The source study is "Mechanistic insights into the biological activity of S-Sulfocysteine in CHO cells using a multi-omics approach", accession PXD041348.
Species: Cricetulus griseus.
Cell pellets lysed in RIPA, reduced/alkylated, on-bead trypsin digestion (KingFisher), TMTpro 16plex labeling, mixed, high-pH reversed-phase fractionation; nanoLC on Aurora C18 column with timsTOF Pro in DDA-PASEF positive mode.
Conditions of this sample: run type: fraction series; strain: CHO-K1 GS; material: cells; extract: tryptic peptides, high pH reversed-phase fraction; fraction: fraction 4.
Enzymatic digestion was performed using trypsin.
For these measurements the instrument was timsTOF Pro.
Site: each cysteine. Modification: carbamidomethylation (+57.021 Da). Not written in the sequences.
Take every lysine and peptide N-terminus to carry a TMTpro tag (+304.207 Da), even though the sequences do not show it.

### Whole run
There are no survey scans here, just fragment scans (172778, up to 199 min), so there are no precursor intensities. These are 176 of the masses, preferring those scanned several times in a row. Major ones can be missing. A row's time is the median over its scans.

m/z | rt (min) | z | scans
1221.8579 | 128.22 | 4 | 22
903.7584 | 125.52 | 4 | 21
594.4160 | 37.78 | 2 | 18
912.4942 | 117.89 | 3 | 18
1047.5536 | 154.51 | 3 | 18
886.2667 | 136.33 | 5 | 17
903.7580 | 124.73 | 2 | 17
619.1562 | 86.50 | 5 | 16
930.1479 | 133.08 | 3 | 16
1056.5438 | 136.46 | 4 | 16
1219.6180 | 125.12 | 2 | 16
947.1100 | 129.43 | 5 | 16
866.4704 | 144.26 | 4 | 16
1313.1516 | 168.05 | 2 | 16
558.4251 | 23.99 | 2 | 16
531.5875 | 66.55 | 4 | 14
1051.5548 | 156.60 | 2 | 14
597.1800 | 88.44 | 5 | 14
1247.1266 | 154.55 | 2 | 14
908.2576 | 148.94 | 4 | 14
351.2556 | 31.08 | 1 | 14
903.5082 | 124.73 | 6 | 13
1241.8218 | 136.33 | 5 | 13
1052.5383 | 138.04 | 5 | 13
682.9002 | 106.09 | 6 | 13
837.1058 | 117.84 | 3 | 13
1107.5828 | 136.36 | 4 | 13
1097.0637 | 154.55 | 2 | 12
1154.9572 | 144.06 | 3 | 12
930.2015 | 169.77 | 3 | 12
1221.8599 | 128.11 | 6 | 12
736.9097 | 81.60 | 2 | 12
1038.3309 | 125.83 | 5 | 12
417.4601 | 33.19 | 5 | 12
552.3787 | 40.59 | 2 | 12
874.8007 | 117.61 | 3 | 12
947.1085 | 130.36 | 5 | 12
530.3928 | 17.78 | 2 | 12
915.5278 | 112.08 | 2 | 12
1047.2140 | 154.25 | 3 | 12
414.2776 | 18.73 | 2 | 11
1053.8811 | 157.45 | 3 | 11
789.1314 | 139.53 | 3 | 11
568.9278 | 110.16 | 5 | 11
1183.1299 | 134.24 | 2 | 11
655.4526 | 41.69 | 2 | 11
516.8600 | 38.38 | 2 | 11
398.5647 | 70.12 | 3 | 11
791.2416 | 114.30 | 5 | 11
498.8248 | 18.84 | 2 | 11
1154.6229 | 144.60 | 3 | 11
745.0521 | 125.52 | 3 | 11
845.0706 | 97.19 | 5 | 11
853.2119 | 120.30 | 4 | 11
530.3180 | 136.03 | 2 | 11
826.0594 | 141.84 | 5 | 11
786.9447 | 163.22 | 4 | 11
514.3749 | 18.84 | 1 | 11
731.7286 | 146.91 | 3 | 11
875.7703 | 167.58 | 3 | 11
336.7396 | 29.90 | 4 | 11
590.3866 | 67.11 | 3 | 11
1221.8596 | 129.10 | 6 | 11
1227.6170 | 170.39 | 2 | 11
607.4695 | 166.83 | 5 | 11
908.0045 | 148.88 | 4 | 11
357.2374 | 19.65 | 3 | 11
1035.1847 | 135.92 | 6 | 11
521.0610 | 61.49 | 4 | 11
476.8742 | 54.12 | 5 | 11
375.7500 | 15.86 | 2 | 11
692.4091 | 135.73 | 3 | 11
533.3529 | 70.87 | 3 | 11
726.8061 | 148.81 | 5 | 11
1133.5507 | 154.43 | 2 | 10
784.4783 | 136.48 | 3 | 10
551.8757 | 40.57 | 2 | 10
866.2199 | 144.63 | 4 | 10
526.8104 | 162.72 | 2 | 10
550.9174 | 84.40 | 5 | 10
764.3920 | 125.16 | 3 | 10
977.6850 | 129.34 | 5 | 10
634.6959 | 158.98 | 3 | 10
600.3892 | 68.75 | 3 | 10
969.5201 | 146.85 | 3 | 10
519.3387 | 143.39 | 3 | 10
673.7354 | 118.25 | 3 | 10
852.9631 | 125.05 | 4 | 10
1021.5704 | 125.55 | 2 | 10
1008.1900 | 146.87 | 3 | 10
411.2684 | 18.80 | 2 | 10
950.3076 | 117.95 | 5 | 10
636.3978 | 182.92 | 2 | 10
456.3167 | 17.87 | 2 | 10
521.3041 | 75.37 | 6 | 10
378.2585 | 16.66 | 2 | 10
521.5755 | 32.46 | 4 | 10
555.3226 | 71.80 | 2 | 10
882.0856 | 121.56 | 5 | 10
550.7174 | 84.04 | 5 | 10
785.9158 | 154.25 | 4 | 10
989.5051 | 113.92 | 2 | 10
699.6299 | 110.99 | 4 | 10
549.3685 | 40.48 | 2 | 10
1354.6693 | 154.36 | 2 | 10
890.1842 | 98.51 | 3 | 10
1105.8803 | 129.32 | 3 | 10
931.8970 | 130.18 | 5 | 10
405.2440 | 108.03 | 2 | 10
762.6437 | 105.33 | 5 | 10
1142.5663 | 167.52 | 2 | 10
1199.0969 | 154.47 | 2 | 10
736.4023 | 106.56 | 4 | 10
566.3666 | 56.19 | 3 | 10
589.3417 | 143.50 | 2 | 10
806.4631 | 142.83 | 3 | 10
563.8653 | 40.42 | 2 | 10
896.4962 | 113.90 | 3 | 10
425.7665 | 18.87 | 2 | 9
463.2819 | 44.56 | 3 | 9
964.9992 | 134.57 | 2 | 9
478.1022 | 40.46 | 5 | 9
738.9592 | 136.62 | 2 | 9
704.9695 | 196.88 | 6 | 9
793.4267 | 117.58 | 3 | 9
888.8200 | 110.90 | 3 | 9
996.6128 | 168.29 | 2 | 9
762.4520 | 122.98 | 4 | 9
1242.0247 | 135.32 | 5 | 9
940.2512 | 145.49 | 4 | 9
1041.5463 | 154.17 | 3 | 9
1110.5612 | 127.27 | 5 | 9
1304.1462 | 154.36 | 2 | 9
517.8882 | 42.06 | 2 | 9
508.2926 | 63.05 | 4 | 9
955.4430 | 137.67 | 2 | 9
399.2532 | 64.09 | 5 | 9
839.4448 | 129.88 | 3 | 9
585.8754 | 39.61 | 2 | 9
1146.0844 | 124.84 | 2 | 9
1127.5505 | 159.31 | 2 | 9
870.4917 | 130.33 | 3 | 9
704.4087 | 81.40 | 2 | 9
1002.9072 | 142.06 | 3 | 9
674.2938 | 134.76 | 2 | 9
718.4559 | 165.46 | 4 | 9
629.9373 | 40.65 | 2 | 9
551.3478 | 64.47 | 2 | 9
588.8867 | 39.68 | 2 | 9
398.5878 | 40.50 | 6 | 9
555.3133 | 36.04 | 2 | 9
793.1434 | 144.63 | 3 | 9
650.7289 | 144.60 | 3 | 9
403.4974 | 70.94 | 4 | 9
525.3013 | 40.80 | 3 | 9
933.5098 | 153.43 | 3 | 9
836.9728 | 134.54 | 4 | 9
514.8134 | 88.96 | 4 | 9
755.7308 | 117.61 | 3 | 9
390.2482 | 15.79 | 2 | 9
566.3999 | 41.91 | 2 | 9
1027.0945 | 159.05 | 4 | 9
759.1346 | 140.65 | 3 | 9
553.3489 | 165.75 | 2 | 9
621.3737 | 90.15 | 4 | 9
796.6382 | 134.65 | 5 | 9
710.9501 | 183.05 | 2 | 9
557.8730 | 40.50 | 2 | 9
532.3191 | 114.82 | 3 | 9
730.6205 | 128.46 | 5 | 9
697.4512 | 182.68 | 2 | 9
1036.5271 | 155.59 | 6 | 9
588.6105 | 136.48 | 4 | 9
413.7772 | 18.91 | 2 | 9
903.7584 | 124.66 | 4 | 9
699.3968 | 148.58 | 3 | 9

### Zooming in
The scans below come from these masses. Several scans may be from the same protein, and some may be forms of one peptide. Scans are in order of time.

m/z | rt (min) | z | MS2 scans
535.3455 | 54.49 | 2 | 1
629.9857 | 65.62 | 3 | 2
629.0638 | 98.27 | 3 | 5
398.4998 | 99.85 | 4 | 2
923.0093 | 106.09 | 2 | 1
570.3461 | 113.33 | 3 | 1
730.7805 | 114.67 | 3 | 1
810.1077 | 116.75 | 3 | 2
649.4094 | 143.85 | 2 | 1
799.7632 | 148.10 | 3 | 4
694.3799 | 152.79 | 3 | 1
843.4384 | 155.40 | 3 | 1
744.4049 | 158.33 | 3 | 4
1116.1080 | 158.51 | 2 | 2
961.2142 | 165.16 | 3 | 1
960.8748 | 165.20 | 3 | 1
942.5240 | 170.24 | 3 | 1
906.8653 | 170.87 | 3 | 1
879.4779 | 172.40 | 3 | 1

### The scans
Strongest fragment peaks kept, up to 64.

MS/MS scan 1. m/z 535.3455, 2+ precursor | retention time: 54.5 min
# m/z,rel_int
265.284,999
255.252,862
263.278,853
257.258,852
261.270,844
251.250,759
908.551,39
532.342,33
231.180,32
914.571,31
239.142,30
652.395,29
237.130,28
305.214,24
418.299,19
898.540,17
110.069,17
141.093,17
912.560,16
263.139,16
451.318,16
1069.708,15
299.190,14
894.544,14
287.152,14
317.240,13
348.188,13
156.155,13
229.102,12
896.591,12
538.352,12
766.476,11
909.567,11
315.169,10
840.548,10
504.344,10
ID: not identified

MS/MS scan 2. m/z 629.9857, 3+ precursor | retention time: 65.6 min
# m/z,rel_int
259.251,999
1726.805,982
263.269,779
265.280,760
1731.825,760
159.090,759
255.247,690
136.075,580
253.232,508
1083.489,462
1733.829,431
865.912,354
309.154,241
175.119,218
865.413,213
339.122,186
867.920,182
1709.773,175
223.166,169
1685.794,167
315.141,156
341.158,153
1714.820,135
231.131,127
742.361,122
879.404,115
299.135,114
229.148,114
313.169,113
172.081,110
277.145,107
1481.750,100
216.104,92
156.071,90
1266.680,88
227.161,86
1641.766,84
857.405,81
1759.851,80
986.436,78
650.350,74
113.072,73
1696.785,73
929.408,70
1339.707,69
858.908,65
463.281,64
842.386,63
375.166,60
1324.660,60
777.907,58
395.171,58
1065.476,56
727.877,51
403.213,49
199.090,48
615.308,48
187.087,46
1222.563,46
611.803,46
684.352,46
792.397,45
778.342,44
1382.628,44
ID: TGWRPGSGYTNTMR
Certainty: 95%
Alternative assignments: none
Fragment assignments: 136.075 imm. Y | 159.090 imm. W | 175.119 y1 | 299.135 PGSG internal | 463.281 b2 | 684.352 b10²⁺ | 842.386 y7 | 857.405 b13²⁺ | 929.408 y8 | 986.436 y9 | 1065.476 y10-H2O | 1083.489 y10 | 1222.563 y11-NH3 | 1266.680 b9 | 1481.750 b11 | 1696.785 b13-NH3

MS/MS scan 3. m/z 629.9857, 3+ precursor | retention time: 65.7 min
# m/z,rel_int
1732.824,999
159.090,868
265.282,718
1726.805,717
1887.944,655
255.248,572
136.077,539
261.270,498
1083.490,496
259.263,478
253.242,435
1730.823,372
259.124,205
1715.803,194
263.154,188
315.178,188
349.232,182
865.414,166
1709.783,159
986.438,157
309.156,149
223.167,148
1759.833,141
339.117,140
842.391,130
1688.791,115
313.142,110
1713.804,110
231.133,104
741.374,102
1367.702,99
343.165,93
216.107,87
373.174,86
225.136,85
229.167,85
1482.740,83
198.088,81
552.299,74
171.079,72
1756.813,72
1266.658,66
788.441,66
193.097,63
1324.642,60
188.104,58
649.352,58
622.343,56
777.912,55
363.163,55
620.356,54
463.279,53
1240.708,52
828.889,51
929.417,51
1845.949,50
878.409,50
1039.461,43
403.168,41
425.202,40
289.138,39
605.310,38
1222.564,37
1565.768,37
Same precursor as scan 2 and at about the same time. The peaks in common include that scan's b2, b9, y7, y8, y9 and y10.
ID: TGWRPGSGYTNTMR
Certainty: 99%
Alternative assignments: none
Fragment assignments: 136.077 imm. Y | 159.090 imm. W | 289.138 y2-NH3 | 463.279 b2 | 552.299 b8²⁺ | 649.352 b3 | 741.374 b11²⁺ | 788.441 b4-NH3 | 842.391 y7 | 929.417 y8 | 986.438 y9 | 1083.490 y10 | 1222.564 y11-NH3 | 1266.658 b9 | 1367.702 b10 | 1565.768 b12-NH3 | 1713.804 b13 | 1887.944 prec

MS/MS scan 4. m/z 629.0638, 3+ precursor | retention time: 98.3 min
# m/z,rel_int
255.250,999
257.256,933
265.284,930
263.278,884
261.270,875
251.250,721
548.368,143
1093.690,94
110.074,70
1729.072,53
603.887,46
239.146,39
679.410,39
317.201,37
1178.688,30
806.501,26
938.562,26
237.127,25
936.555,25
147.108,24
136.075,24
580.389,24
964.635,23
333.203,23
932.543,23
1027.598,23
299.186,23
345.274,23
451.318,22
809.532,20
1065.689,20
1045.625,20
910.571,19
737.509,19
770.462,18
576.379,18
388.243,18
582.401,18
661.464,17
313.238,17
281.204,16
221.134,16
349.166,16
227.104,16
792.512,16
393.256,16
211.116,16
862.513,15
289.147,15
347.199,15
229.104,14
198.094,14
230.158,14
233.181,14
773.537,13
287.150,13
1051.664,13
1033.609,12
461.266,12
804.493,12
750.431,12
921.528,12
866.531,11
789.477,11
ID: KINELMPK
Certainty: 90%
Alternative assignments: none
Fragment assignments: 388.243 y4-NH3²⁺ | 451.318 y1 | 461.266 y5²⁺ | 548.368 y2 | 603.887 b5²⁺ | 679.410 y3 | 737.509 b1 | 921.528 y5 | 964.635 b3 | 1065.689 a4 | 1093.690 b4

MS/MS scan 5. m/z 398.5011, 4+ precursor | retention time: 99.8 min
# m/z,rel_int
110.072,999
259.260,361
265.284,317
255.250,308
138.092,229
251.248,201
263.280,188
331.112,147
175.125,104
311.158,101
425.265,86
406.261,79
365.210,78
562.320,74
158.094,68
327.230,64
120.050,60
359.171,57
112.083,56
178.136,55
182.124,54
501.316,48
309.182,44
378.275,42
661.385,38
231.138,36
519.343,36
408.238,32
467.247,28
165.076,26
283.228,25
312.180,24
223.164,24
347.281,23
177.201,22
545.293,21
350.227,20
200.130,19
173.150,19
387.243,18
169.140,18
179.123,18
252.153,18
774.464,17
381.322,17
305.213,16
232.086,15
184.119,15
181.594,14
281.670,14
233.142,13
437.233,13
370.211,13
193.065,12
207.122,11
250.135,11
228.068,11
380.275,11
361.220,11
ID: TIAQVLVHLHR
Certainty: 99%
Alternative assignments: none
Fragment assignments: 110.072 imm. H | 158.094 y1-NH3 | 305.213 intact tag | 312.180 y2 | 406.261 b1 | 408.238 y3-NH3 | 425.265 y3 | 519.343 b2 | 545.293 y4-NH3 | 562.320 y4 | 661.385 y5 | 774.464 y6

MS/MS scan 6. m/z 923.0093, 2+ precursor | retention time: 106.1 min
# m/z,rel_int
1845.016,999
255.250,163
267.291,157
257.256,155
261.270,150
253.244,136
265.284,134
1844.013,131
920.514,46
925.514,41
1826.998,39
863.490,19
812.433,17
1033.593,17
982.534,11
ID: FSCIIGPNGSGK
Certainty: 90%
Alternative assignments: none
Fragment assignments: 812.433 b4 | 863.490 y6 | 920.514 y7 | 925.514 b5 | 982.534 b6 | 1033.593 y8 | 1845.016 prec

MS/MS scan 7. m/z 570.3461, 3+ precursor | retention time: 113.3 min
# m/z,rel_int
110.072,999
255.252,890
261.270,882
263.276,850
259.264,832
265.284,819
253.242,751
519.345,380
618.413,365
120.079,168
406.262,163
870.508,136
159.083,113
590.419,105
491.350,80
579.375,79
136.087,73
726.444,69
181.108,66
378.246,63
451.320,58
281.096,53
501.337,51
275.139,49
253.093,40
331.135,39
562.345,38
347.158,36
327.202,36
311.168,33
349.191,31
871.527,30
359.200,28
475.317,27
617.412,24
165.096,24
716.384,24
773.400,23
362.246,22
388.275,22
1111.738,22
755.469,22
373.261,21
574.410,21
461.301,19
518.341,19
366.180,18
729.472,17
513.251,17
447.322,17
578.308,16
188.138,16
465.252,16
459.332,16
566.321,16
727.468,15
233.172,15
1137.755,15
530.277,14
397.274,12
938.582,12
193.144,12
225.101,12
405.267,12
ID: TLVHDLFQK
Certainty: 99%
Alternative assignments: none
Fragment assignments: 110.072 imm. H | 120.079 imm. F | 378.246 b4²⁺ | 406.262 b1 | 451.320 y1 | 491.350 a2 | 501.337 b2-H2O | 519.345 b2 | 562.345 y2-NH3 | 579.375 y2 | 590.419 a3 | 618.413 b3 | 726.444 y3 | 755.469 b4 | 870.508 b5

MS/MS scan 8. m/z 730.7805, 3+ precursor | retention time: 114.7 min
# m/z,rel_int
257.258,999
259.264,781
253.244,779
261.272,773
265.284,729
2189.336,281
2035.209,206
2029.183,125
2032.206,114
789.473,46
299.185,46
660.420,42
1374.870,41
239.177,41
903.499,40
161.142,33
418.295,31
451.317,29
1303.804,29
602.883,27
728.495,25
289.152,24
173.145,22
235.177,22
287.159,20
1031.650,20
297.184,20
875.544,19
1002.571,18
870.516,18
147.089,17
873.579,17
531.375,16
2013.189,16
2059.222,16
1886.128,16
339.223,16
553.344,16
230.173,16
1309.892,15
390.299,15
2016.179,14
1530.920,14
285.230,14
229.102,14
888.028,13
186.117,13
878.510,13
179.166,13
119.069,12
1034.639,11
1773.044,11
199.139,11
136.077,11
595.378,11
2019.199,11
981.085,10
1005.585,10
ID: LLEENVSAFKK
Certainty: 90%
Alternative assignments: none
Fragment assignments: 390.299 a1 | 418.295 b1 | 451.317 y1 | 531.375 b2 | 660.420 b3 | 789.473 b4 | 870.516 b10²⁺ | 878.510 y10-NH3²⁺ | 903.499 b5 | 1002.571 b6 | 1530.920 y8 | 1773.044 y10

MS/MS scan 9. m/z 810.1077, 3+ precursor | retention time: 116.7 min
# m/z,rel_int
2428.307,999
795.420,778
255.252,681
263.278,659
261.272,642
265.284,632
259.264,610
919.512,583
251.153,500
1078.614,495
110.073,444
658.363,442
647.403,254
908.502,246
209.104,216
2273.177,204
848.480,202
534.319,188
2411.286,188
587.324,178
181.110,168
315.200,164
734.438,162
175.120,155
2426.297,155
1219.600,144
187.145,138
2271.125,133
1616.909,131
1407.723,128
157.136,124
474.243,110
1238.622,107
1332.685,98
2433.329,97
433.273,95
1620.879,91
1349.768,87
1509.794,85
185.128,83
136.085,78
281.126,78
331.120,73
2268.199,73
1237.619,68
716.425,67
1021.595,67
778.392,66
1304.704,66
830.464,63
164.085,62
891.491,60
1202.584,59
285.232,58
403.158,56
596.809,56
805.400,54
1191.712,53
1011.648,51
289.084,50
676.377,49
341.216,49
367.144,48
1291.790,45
ID: QTISNACGTIGLIHAIANNR
Certainty: 99%
Alternative assignments: none
Fragment assignments: 110.073 imm. H | 175.120 y1 | 181.110 HA-CO internal | 185.128 AI internal | 209.104 HA internal | 433.273 b1 | 474.243 y4 | 534.319 b2 | 587.324 y5 | 647.403 b3 | 658.363 y6 | 716.425 b4-H2O | 734.438 b4 | 778.392 y7-NH3 | 795.420 y7 | 830.464 b5-H2O | 848.480 b5 | 891.491 y8-NH3 | 908.502 y8 | 919.512 b6 | 1021.595 y9 | 1078.614 y10 | 1219.600 b9-H2O | 1237.619 b9 | 1332.685 b10-H2O | 1349.768 y13 | 1407.723 b11 | 1509.794 y14 | 2428.307 prec

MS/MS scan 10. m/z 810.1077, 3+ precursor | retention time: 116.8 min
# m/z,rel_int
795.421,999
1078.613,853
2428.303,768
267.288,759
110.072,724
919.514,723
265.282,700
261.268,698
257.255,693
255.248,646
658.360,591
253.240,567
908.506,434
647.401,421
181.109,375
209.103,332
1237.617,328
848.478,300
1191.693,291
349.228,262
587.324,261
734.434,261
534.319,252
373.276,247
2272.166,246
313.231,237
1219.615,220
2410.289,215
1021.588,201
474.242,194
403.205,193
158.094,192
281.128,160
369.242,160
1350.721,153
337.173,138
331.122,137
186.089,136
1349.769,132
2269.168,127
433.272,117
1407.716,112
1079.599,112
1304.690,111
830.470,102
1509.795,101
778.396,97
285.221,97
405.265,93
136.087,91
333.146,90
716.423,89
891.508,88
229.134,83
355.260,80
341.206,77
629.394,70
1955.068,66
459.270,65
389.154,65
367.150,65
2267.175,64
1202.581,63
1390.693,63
Same precursor as scan 9 and at about the same time. Recurring here: that scan's y5, y6, y7, y8, y9, y10, y13 and y14.
ID: QTISNACGTIGLIHAIANNR
Certainty: 99%
Alternative assignments: none
Fragment assignments: 110.072 imm. H | 158.094 y1-NH3 | 181.109 HA-CO internal | 186.089 NA internal | 209.103 HA internal | 403.205 y3 | 433.272 b1 | 474.242 y4 | 534.319 b2 | 587.324 y5 | 629.394 b3-H2O | 647.401 b3 | 658.360 y6 | 716.423 b4-H2O | 734.434 b4 | 778.396 y7-NH3 | 795.421 y7 | 830.470 b5-H2O | 848.478 b5 | 908.506 y8 | 919.514 b6 | 1021.588 y9 | 1078.613 y10 | 1191.693 y11 | 1219.615 b9-H2O | 1237.617 b9 | 1349.769 y13 | 1390.693 b11-NH3 | 1407.716 b11 | 1509.795 y14 | 1955.068 b16 | 2428.303 prec

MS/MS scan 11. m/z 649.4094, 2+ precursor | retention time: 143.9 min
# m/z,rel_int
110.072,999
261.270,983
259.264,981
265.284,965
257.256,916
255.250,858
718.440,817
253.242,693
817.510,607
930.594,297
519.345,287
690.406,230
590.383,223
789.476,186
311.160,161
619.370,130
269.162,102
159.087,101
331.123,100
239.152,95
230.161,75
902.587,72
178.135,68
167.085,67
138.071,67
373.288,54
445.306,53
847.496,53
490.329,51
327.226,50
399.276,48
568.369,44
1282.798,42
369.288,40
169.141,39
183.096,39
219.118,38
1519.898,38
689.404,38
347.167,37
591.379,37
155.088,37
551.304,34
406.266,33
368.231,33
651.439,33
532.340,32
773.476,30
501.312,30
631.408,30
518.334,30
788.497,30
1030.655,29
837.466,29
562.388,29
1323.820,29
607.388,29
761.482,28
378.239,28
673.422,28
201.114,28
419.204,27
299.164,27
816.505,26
ID: TIAQVLVHL
Certainty: 99%
Alternative assignments: none
Fragment assignments: 110.072 imm. H | 269.162 y2 | 368.231 y3 | 406.266 b1 | 519.345 b2 | 562.388 a3 | 590.383 b3 | 718.440 b4 | 817.510 b5 | 930.594 b6

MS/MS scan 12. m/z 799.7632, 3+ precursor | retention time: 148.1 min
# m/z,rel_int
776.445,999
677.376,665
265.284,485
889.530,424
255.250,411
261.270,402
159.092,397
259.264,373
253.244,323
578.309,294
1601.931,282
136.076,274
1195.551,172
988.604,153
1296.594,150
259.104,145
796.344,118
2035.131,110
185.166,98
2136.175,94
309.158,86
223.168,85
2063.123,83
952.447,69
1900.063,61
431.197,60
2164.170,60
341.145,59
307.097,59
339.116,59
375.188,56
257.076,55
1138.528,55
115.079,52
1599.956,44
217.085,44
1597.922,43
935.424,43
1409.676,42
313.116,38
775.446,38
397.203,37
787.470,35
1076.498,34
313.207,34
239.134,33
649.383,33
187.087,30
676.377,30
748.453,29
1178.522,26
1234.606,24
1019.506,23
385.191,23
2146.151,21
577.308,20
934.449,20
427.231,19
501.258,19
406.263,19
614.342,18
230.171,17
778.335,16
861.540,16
ID: TGDVVIVLTGWRPGSGYTNT
Certainty: 99%
Alternative assignments: none
Fragment assignments: 136.076 imm. Y | 159.092 imm. W | 217.085 y2-NH3 | 406.263 b1 | 501.258 TGWR internal | 578.309 b3 | 649.383 a4 | 677.376 b4 | 748.453 a5 | 776.445 b5 | 778.335 y8-H2O | 796.344 y8 | 861.540 a6 | 889.530 b6 | 935.424 y9-NH3 | 952.447 y9 | 988.604 b7 | 1138.528 y10 | 1178.522 y11-NH3 | 1195.551 y11 | 1296.594 y12 | 1409.676 y13 | 1601.931 b12 | 1900.063 b16 | 2035.131 a17 | 2063.123 b17 | 2136.175 a18 | 2146.151 b18-H2O | 2164.170 b18

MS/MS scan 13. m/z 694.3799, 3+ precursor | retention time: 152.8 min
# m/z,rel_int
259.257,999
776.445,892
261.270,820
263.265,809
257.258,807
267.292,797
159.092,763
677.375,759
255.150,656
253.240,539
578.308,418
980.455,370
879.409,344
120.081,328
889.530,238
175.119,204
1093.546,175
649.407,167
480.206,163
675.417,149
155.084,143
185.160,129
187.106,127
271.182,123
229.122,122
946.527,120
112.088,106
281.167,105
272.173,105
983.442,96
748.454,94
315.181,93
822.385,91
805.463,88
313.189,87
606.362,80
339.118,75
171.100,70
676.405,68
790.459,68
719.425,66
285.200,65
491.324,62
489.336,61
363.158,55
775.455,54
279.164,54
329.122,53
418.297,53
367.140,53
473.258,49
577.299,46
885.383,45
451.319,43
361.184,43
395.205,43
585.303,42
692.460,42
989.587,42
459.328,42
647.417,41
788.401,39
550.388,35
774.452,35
Compared with scan 12, this peptide measures about 316.15 Da lighter. Shared peaks include that scan's b3, b4, b5 and b6. Shifted by that mass: scan 12's y8 to 480.206 (y5 here), y10 to 822.385 (y7 here), y11 to 879.409 (y8 here), y12 to 980.455 (y9 here), y13 to 1093.546 (y10 here).
ID: TGDVVIVLTGWRPGSGY
Certainty: 99%
Alternative assignments: none
Fragment assignments: 112.088 imm. R-NH3 | 159.092 imm. W | 480.206 y5 | 578.308 b3 | 677.375 b4 | 748.454 a5 | 776.445 b5 | 822.385 y7 | 879.409 y8 | 889.530 b6 | 980.455 y9 | 1093.546 y10

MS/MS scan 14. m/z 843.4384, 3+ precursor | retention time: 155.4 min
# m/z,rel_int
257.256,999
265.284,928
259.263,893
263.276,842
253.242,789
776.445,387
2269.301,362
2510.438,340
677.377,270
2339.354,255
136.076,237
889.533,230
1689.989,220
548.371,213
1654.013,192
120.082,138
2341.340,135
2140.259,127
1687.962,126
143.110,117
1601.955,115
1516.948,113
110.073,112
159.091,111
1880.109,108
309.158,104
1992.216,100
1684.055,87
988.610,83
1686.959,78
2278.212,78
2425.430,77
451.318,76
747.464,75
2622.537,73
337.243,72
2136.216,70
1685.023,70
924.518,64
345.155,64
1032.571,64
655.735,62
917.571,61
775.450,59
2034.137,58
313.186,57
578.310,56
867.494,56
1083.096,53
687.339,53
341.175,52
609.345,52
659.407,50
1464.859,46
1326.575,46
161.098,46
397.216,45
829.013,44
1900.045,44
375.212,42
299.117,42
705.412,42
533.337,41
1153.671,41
Against scan 12, this peptide measures about 131.03 Da heavier. The peaks in common include scan 12's b3, b4, b5, b6, b7, b12 and b16. Moved by the same mass: that scan's y11 to 1326.575 (y12 here).
ID: TGDVVIVLTGWRPGSGYTNTM
Certainty: 85%
Alternative assignments: another sequence or form - 15%
Fragment assignments: 136.076 imm. Y | 159.091 imm. W | 578.310 b3 | 677.377 b4 | 776.445 b5 | 889.533 b6 | 988.610 b7 | 1326.575 y12 | 1601.955 b12 | 1900.045 b16 | 2278.212 b19

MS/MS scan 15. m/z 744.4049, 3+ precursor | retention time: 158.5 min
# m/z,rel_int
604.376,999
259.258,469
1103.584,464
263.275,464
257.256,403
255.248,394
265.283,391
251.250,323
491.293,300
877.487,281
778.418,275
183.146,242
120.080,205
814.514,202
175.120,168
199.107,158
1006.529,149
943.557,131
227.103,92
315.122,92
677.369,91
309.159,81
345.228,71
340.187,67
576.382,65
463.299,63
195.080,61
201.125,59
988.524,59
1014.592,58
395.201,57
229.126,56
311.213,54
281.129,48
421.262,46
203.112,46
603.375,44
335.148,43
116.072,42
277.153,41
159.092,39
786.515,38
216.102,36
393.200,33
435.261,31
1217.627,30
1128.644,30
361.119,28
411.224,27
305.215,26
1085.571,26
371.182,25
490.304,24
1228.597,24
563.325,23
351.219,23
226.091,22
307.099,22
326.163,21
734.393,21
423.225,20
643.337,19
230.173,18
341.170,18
ID: WLPLEANPEVTNQFLR
Certainty: 99%
Alternative assignments: none
Fragment assignments: 120.080 imm. F | 159.092 imm. W | 175.120 y1 | 199.107 PE-CO internal | 201.125 VT internal | 227.103 PE internal | 305.215 intact tag | 340.187 PLE internal | 411.224 PLEA internal | 463.299 a1 | 491.293 b1 | 563.325 y4 | 576.382 a2 | 604.376 b2 | 677.369 y5 | 778.418 y6 | 786.515 a4 | 814.514 b4 | 877.487 y7 | 943.557 b5 | 988.524 y8-H2O | 1006.529 y8 | 1014.592 b6 | 1085.571 y9-H2O | 1103.584 y9 | 1128.644 b7 | 1217.627 y10

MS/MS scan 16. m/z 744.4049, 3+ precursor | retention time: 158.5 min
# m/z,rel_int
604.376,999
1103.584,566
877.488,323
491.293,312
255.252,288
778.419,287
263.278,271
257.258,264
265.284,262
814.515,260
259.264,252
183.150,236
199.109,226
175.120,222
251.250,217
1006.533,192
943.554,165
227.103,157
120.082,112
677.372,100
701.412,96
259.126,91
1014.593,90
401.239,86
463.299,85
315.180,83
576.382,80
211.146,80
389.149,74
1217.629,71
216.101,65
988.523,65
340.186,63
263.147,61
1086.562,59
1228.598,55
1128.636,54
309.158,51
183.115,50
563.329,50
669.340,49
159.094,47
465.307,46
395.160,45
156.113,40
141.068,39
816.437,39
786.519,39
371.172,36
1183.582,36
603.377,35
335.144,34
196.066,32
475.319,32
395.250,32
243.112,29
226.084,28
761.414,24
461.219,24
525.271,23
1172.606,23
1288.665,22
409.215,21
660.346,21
Same precursor as scan 15 and at about the same time. The peaks in common include that scan's y1, y4, y5, y6, y7, y8, y9 and y10.
ID: WLPLEANPEVTNQFLR
Certainty: 99%
Alternative assignments: none
Fragment assignments: 120.082 imm. F | 159.094 imm. W | 175.120 y1 | 183.150 LP-CO internal | 199.109 PE-CO internal | 211.146 LP internal | 227.103 PE internal | 340.186 PLE internal | 463.299 a1 | 491.293 b1 | 563.329 y4 | 576.382 a2 | 604.376 b2 | 660.346 y5-NH3 | 677.372 y5 | 778.419 y6 | 786.519 a4 | 814.515 b4 | 877.488 y7 | 943.554 b5 | 988.523 y8-H2O | 1006.533 y8 | 1014.593 b6 | 1086.562 y9-NH3 | 1103.584 y9 | 1128.636 b7 | 1217.629 y10 | 1288.665 y11

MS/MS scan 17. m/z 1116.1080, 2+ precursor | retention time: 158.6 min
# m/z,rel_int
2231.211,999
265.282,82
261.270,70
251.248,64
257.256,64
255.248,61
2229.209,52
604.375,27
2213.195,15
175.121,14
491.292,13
Same neutral mass as scan 15, in a different charge state and at about the same time. Shared peaks include that scan's b1, b2 and y1.
ID: WLPLEANPEVTNQFLR
Certainty: 60%
Alternative assignments: another sequence or form - 40%
Fragment assignments: 175.121 y1 | 491.292 b1 | 604.375 b2 | 2231.211 prec

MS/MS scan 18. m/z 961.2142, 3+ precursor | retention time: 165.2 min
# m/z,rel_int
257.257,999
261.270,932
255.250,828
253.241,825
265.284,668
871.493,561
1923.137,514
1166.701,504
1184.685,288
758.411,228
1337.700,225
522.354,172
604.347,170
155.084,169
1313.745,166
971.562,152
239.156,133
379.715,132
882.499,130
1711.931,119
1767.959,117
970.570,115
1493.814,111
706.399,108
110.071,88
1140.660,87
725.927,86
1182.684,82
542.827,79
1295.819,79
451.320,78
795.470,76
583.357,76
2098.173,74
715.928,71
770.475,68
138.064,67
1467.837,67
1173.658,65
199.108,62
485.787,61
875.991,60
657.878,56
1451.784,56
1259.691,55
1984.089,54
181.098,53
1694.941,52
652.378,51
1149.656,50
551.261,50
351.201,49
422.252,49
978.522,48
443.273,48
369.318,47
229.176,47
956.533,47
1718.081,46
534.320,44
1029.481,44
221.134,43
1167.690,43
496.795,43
ID: ANNPGIVLTFVLPTEQSCLAK at M+1
Certainty: 99%
Alternative assignments: none
Fragment assignments: 451.320 y1 | 522.354 y2 | 604.347 b3 | 758.411 b5 | 795.470 y4 | 871.493 b6 | 882.499 y5 | 970.570 b7 | 1166.701 b9-H2O | 1184.685 b9 | 1313.745 b10-H2O | 1337.700 y9

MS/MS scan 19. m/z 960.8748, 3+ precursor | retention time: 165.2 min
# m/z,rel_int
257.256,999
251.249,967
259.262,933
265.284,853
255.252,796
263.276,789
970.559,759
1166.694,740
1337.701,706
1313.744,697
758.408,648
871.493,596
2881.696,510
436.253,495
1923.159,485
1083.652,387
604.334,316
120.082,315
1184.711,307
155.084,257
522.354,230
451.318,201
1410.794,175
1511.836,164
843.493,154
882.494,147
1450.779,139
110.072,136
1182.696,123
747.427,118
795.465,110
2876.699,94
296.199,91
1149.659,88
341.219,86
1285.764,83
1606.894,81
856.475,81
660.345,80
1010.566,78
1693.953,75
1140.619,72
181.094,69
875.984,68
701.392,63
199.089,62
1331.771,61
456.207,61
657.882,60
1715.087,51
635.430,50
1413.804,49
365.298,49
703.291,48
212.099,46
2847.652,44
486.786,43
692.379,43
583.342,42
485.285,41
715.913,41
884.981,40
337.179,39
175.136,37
ID: ANNPGIVLTFVLPTEQSCLAK
Certainty: 99%
Alternative assignments: none
Fragment assignments: 120.082 imm. F | 451.318 y1 | 456.207 PTEQ internal | 522.354 y2 | 604.334 b3 | 635.430 y3 | 660.345 y9-H2O²⁺ | 701.392 b4 | 758.408 b5 | 795.465 y4 | 843.493 a6 | 871.493 b6 | 882.494 y5 | 970.559 b7 | 1010.566 y6 | 1083.652 b8 | 1166.694 b9-H2O | 1184.711 b9 | 1313.744 b10-H2O | 1331.771 b10 | 1337.701 y9 | 1413.804 b11-NH3 | 1450.779 y10

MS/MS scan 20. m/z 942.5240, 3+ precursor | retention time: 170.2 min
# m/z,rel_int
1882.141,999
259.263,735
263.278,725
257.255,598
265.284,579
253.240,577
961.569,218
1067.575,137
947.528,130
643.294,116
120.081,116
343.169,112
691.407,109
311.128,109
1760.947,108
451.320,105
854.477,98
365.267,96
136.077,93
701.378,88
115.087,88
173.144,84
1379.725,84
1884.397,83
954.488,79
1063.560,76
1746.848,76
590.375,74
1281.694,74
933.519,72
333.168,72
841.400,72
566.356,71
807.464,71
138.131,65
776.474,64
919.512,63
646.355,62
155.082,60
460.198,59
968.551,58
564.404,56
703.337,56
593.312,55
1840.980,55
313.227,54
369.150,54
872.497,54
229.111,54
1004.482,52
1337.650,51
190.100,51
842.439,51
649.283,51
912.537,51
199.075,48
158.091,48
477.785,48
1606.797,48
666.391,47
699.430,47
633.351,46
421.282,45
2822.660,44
ID: TALSVGGAPCTVLNIILDCDK
Certainty: 90%
Alternative assignments: none
Fragment assignments: 451.320 y1 | 566.356 y2 | 590.375 b3 | 776.474 b5 | 841.400 y4 | 954.488 y5 | 961.569 b8 | 1067.575 y6

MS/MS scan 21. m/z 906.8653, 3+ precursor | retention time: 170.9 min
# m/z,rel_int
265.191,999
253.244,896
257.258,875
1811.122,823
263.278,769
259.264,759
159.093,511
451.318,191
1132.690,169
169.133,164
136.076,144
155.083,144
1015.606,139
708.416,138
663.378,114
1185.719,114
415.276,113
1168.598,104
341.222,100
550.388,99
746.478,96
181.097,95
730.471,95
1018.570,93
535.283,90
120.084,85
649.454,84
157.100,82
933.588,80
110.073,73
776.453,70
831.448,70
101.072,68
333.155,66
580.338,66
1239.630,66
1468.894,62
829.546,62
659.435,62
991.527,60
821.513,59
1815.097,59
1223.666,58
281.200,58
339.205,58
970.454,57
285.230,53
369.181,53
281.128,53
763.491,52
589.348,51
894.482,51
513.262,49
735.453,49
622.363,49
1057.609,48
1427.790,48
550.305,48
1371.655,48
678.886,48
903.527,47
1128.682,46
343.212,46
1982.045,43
ID: LLQAVADLGWSQPTLIQEK
Certainty: 99%
Alternative assignments: none
Fragment assignments: 101.072 imm. Q | 159.093 imm. W | 451.318 y1 | 622.363 y8-NH3²⁺ | 659.435 b3 | 708.416 y3 | 730.471 b4 | 821.513 y4 | 829.546 b5 | 1015.606 b7 | 1128.682 b8 | 1132.690 y7 | 1185.719 b9

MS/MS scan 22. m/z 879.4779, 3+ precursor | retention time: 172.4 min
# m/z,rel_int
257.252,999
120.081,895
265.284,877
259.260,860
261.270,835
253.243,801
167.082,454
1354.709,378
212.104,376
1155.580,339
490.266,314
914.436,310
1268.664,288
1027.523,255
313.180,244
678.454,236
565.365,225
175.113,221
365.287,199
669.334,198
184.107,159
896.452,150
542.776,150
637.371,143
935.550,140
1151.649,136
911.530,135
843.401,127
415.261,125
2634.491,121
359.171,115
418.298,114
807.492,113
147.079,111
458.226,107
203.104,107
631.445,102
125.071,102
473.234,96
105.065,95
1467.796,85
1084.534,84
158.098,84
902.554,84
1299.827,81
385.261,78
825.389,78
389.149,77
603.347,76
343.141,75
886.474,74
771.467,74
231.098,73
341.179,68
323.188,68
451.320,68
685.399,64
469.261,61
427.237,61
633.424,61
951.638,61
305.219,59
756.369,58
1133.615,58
ID: LFLEQFSIPSCVLNGELPLR
Certainty: 90%
Alternative assignments: none
Fragment assignments: 120.081 imm. F | 418.298 b1 | 565.365 b2 | 678.454 b3 | 807.492 b4 | 911.530 y8 | 935.550 b5 | 1151.649 b7-H2O | 1354.709 y12 | 1467.796 y13

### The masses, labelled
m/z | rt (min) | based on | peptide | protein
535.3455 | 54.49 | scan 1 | unknown | -
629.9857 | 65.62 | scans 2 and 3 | TGWRPGSGYTNTMR | Pkm
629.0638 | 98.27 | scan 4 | KINELMPK | Mesencephalic astrocyte-derived neurotrophic factor (G3H8A8)
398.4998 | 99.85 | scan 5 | TIAQVLVHLHR | Napg
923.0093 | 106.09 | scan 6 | FSCIIGPNGSGK | Smc4
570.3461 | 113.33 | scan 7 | TLVHDLFQK | Smc4
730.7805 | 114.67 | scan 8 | LLEENVSAFKK | Smc4
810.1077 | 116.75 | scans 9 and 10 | QTISNACGTIGLIHAIANNR | Ubiquitin carboxyl-terminal hydrolase (A0A8C2QH26)
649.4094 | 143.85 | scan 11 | TIAQVLVHL | Napg
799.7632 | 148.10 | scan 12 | TGDVVIVLTGWRPGSGYTNT | Pkm
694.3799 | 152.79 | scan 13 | TGDVVIVLTGWRPGSGY | Pkm
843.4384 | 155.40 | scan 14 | TGDVVIVLTGWRPGSGYTNTM | Pkm
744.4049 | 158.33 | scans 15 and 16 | WLPLEANPEVTNQFLR | Ubiquitin carboxyl-terminal hydrolase (A0A8C2QH26)
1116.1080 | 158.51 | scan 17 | WLPLEANPEVTNQFLR (uncertain) | Ubiquitin carboxyl-terminal hydrolase (A0A8C2QH26), if the peptide is right
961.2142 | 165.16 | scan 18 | ANNPGIVLTFVLPTEQSCLAK at M+1 | RNA helicase (A0A061ILD1)
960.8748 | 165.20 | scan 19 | ANNPGIVLTFVLPTEQSCLAK | RNA helicase (A0A061ILD1)
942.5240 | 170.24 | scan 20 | TALSVGGAPCTVLNIILDCDK | Beta-1,4-galactosyltransferase (A0A8C2QMI5)
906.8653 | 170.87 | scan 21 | LLQAVADLGWSQPTLIQEK | RNA helicase (A0A061ILD1)
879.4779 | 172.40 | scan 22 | LFLEQFSIPSCVLNGELPLR | RNA helicase (A0A061ILD1)

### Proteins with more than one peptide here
- Scans 2, 3, 12, 13 and 14: 4 peptides of Pyruvate kinase (Pkm, A0A9J7K853). These scans cover residues 565-586 of its 591 residues.
- Scans 5 and 11: 2 peptides of Gamma-soluble NSF attachment protein (Napg, A0A8C2MQ89). These scans cover residues 197-207 of its 312 residues.
- Scans 6, 7 and 8: 3 peptides of Structural maintenance of chromosomes protein (Smc4, A0A8C2MZE3). These scans cover residues 106-117, 572-580 and 856-866 of its 1286 residues.
- Scans 9, 10, 15 and 16: 2 peptides of Ubiquitin carboxyl-terminal hydrolase (A0A8C2QH26). These scans cover residues 6-21 and 89-108 of its 230 residues. Scan 17 may belong here too.
- Scans 18, 19, 21 and 22: 3 peptides of RNA helicase (H671_1g1696, A0A061ILD1). These scans cover residues 18-36, 258-277 and 321-341 of its 1763 residues.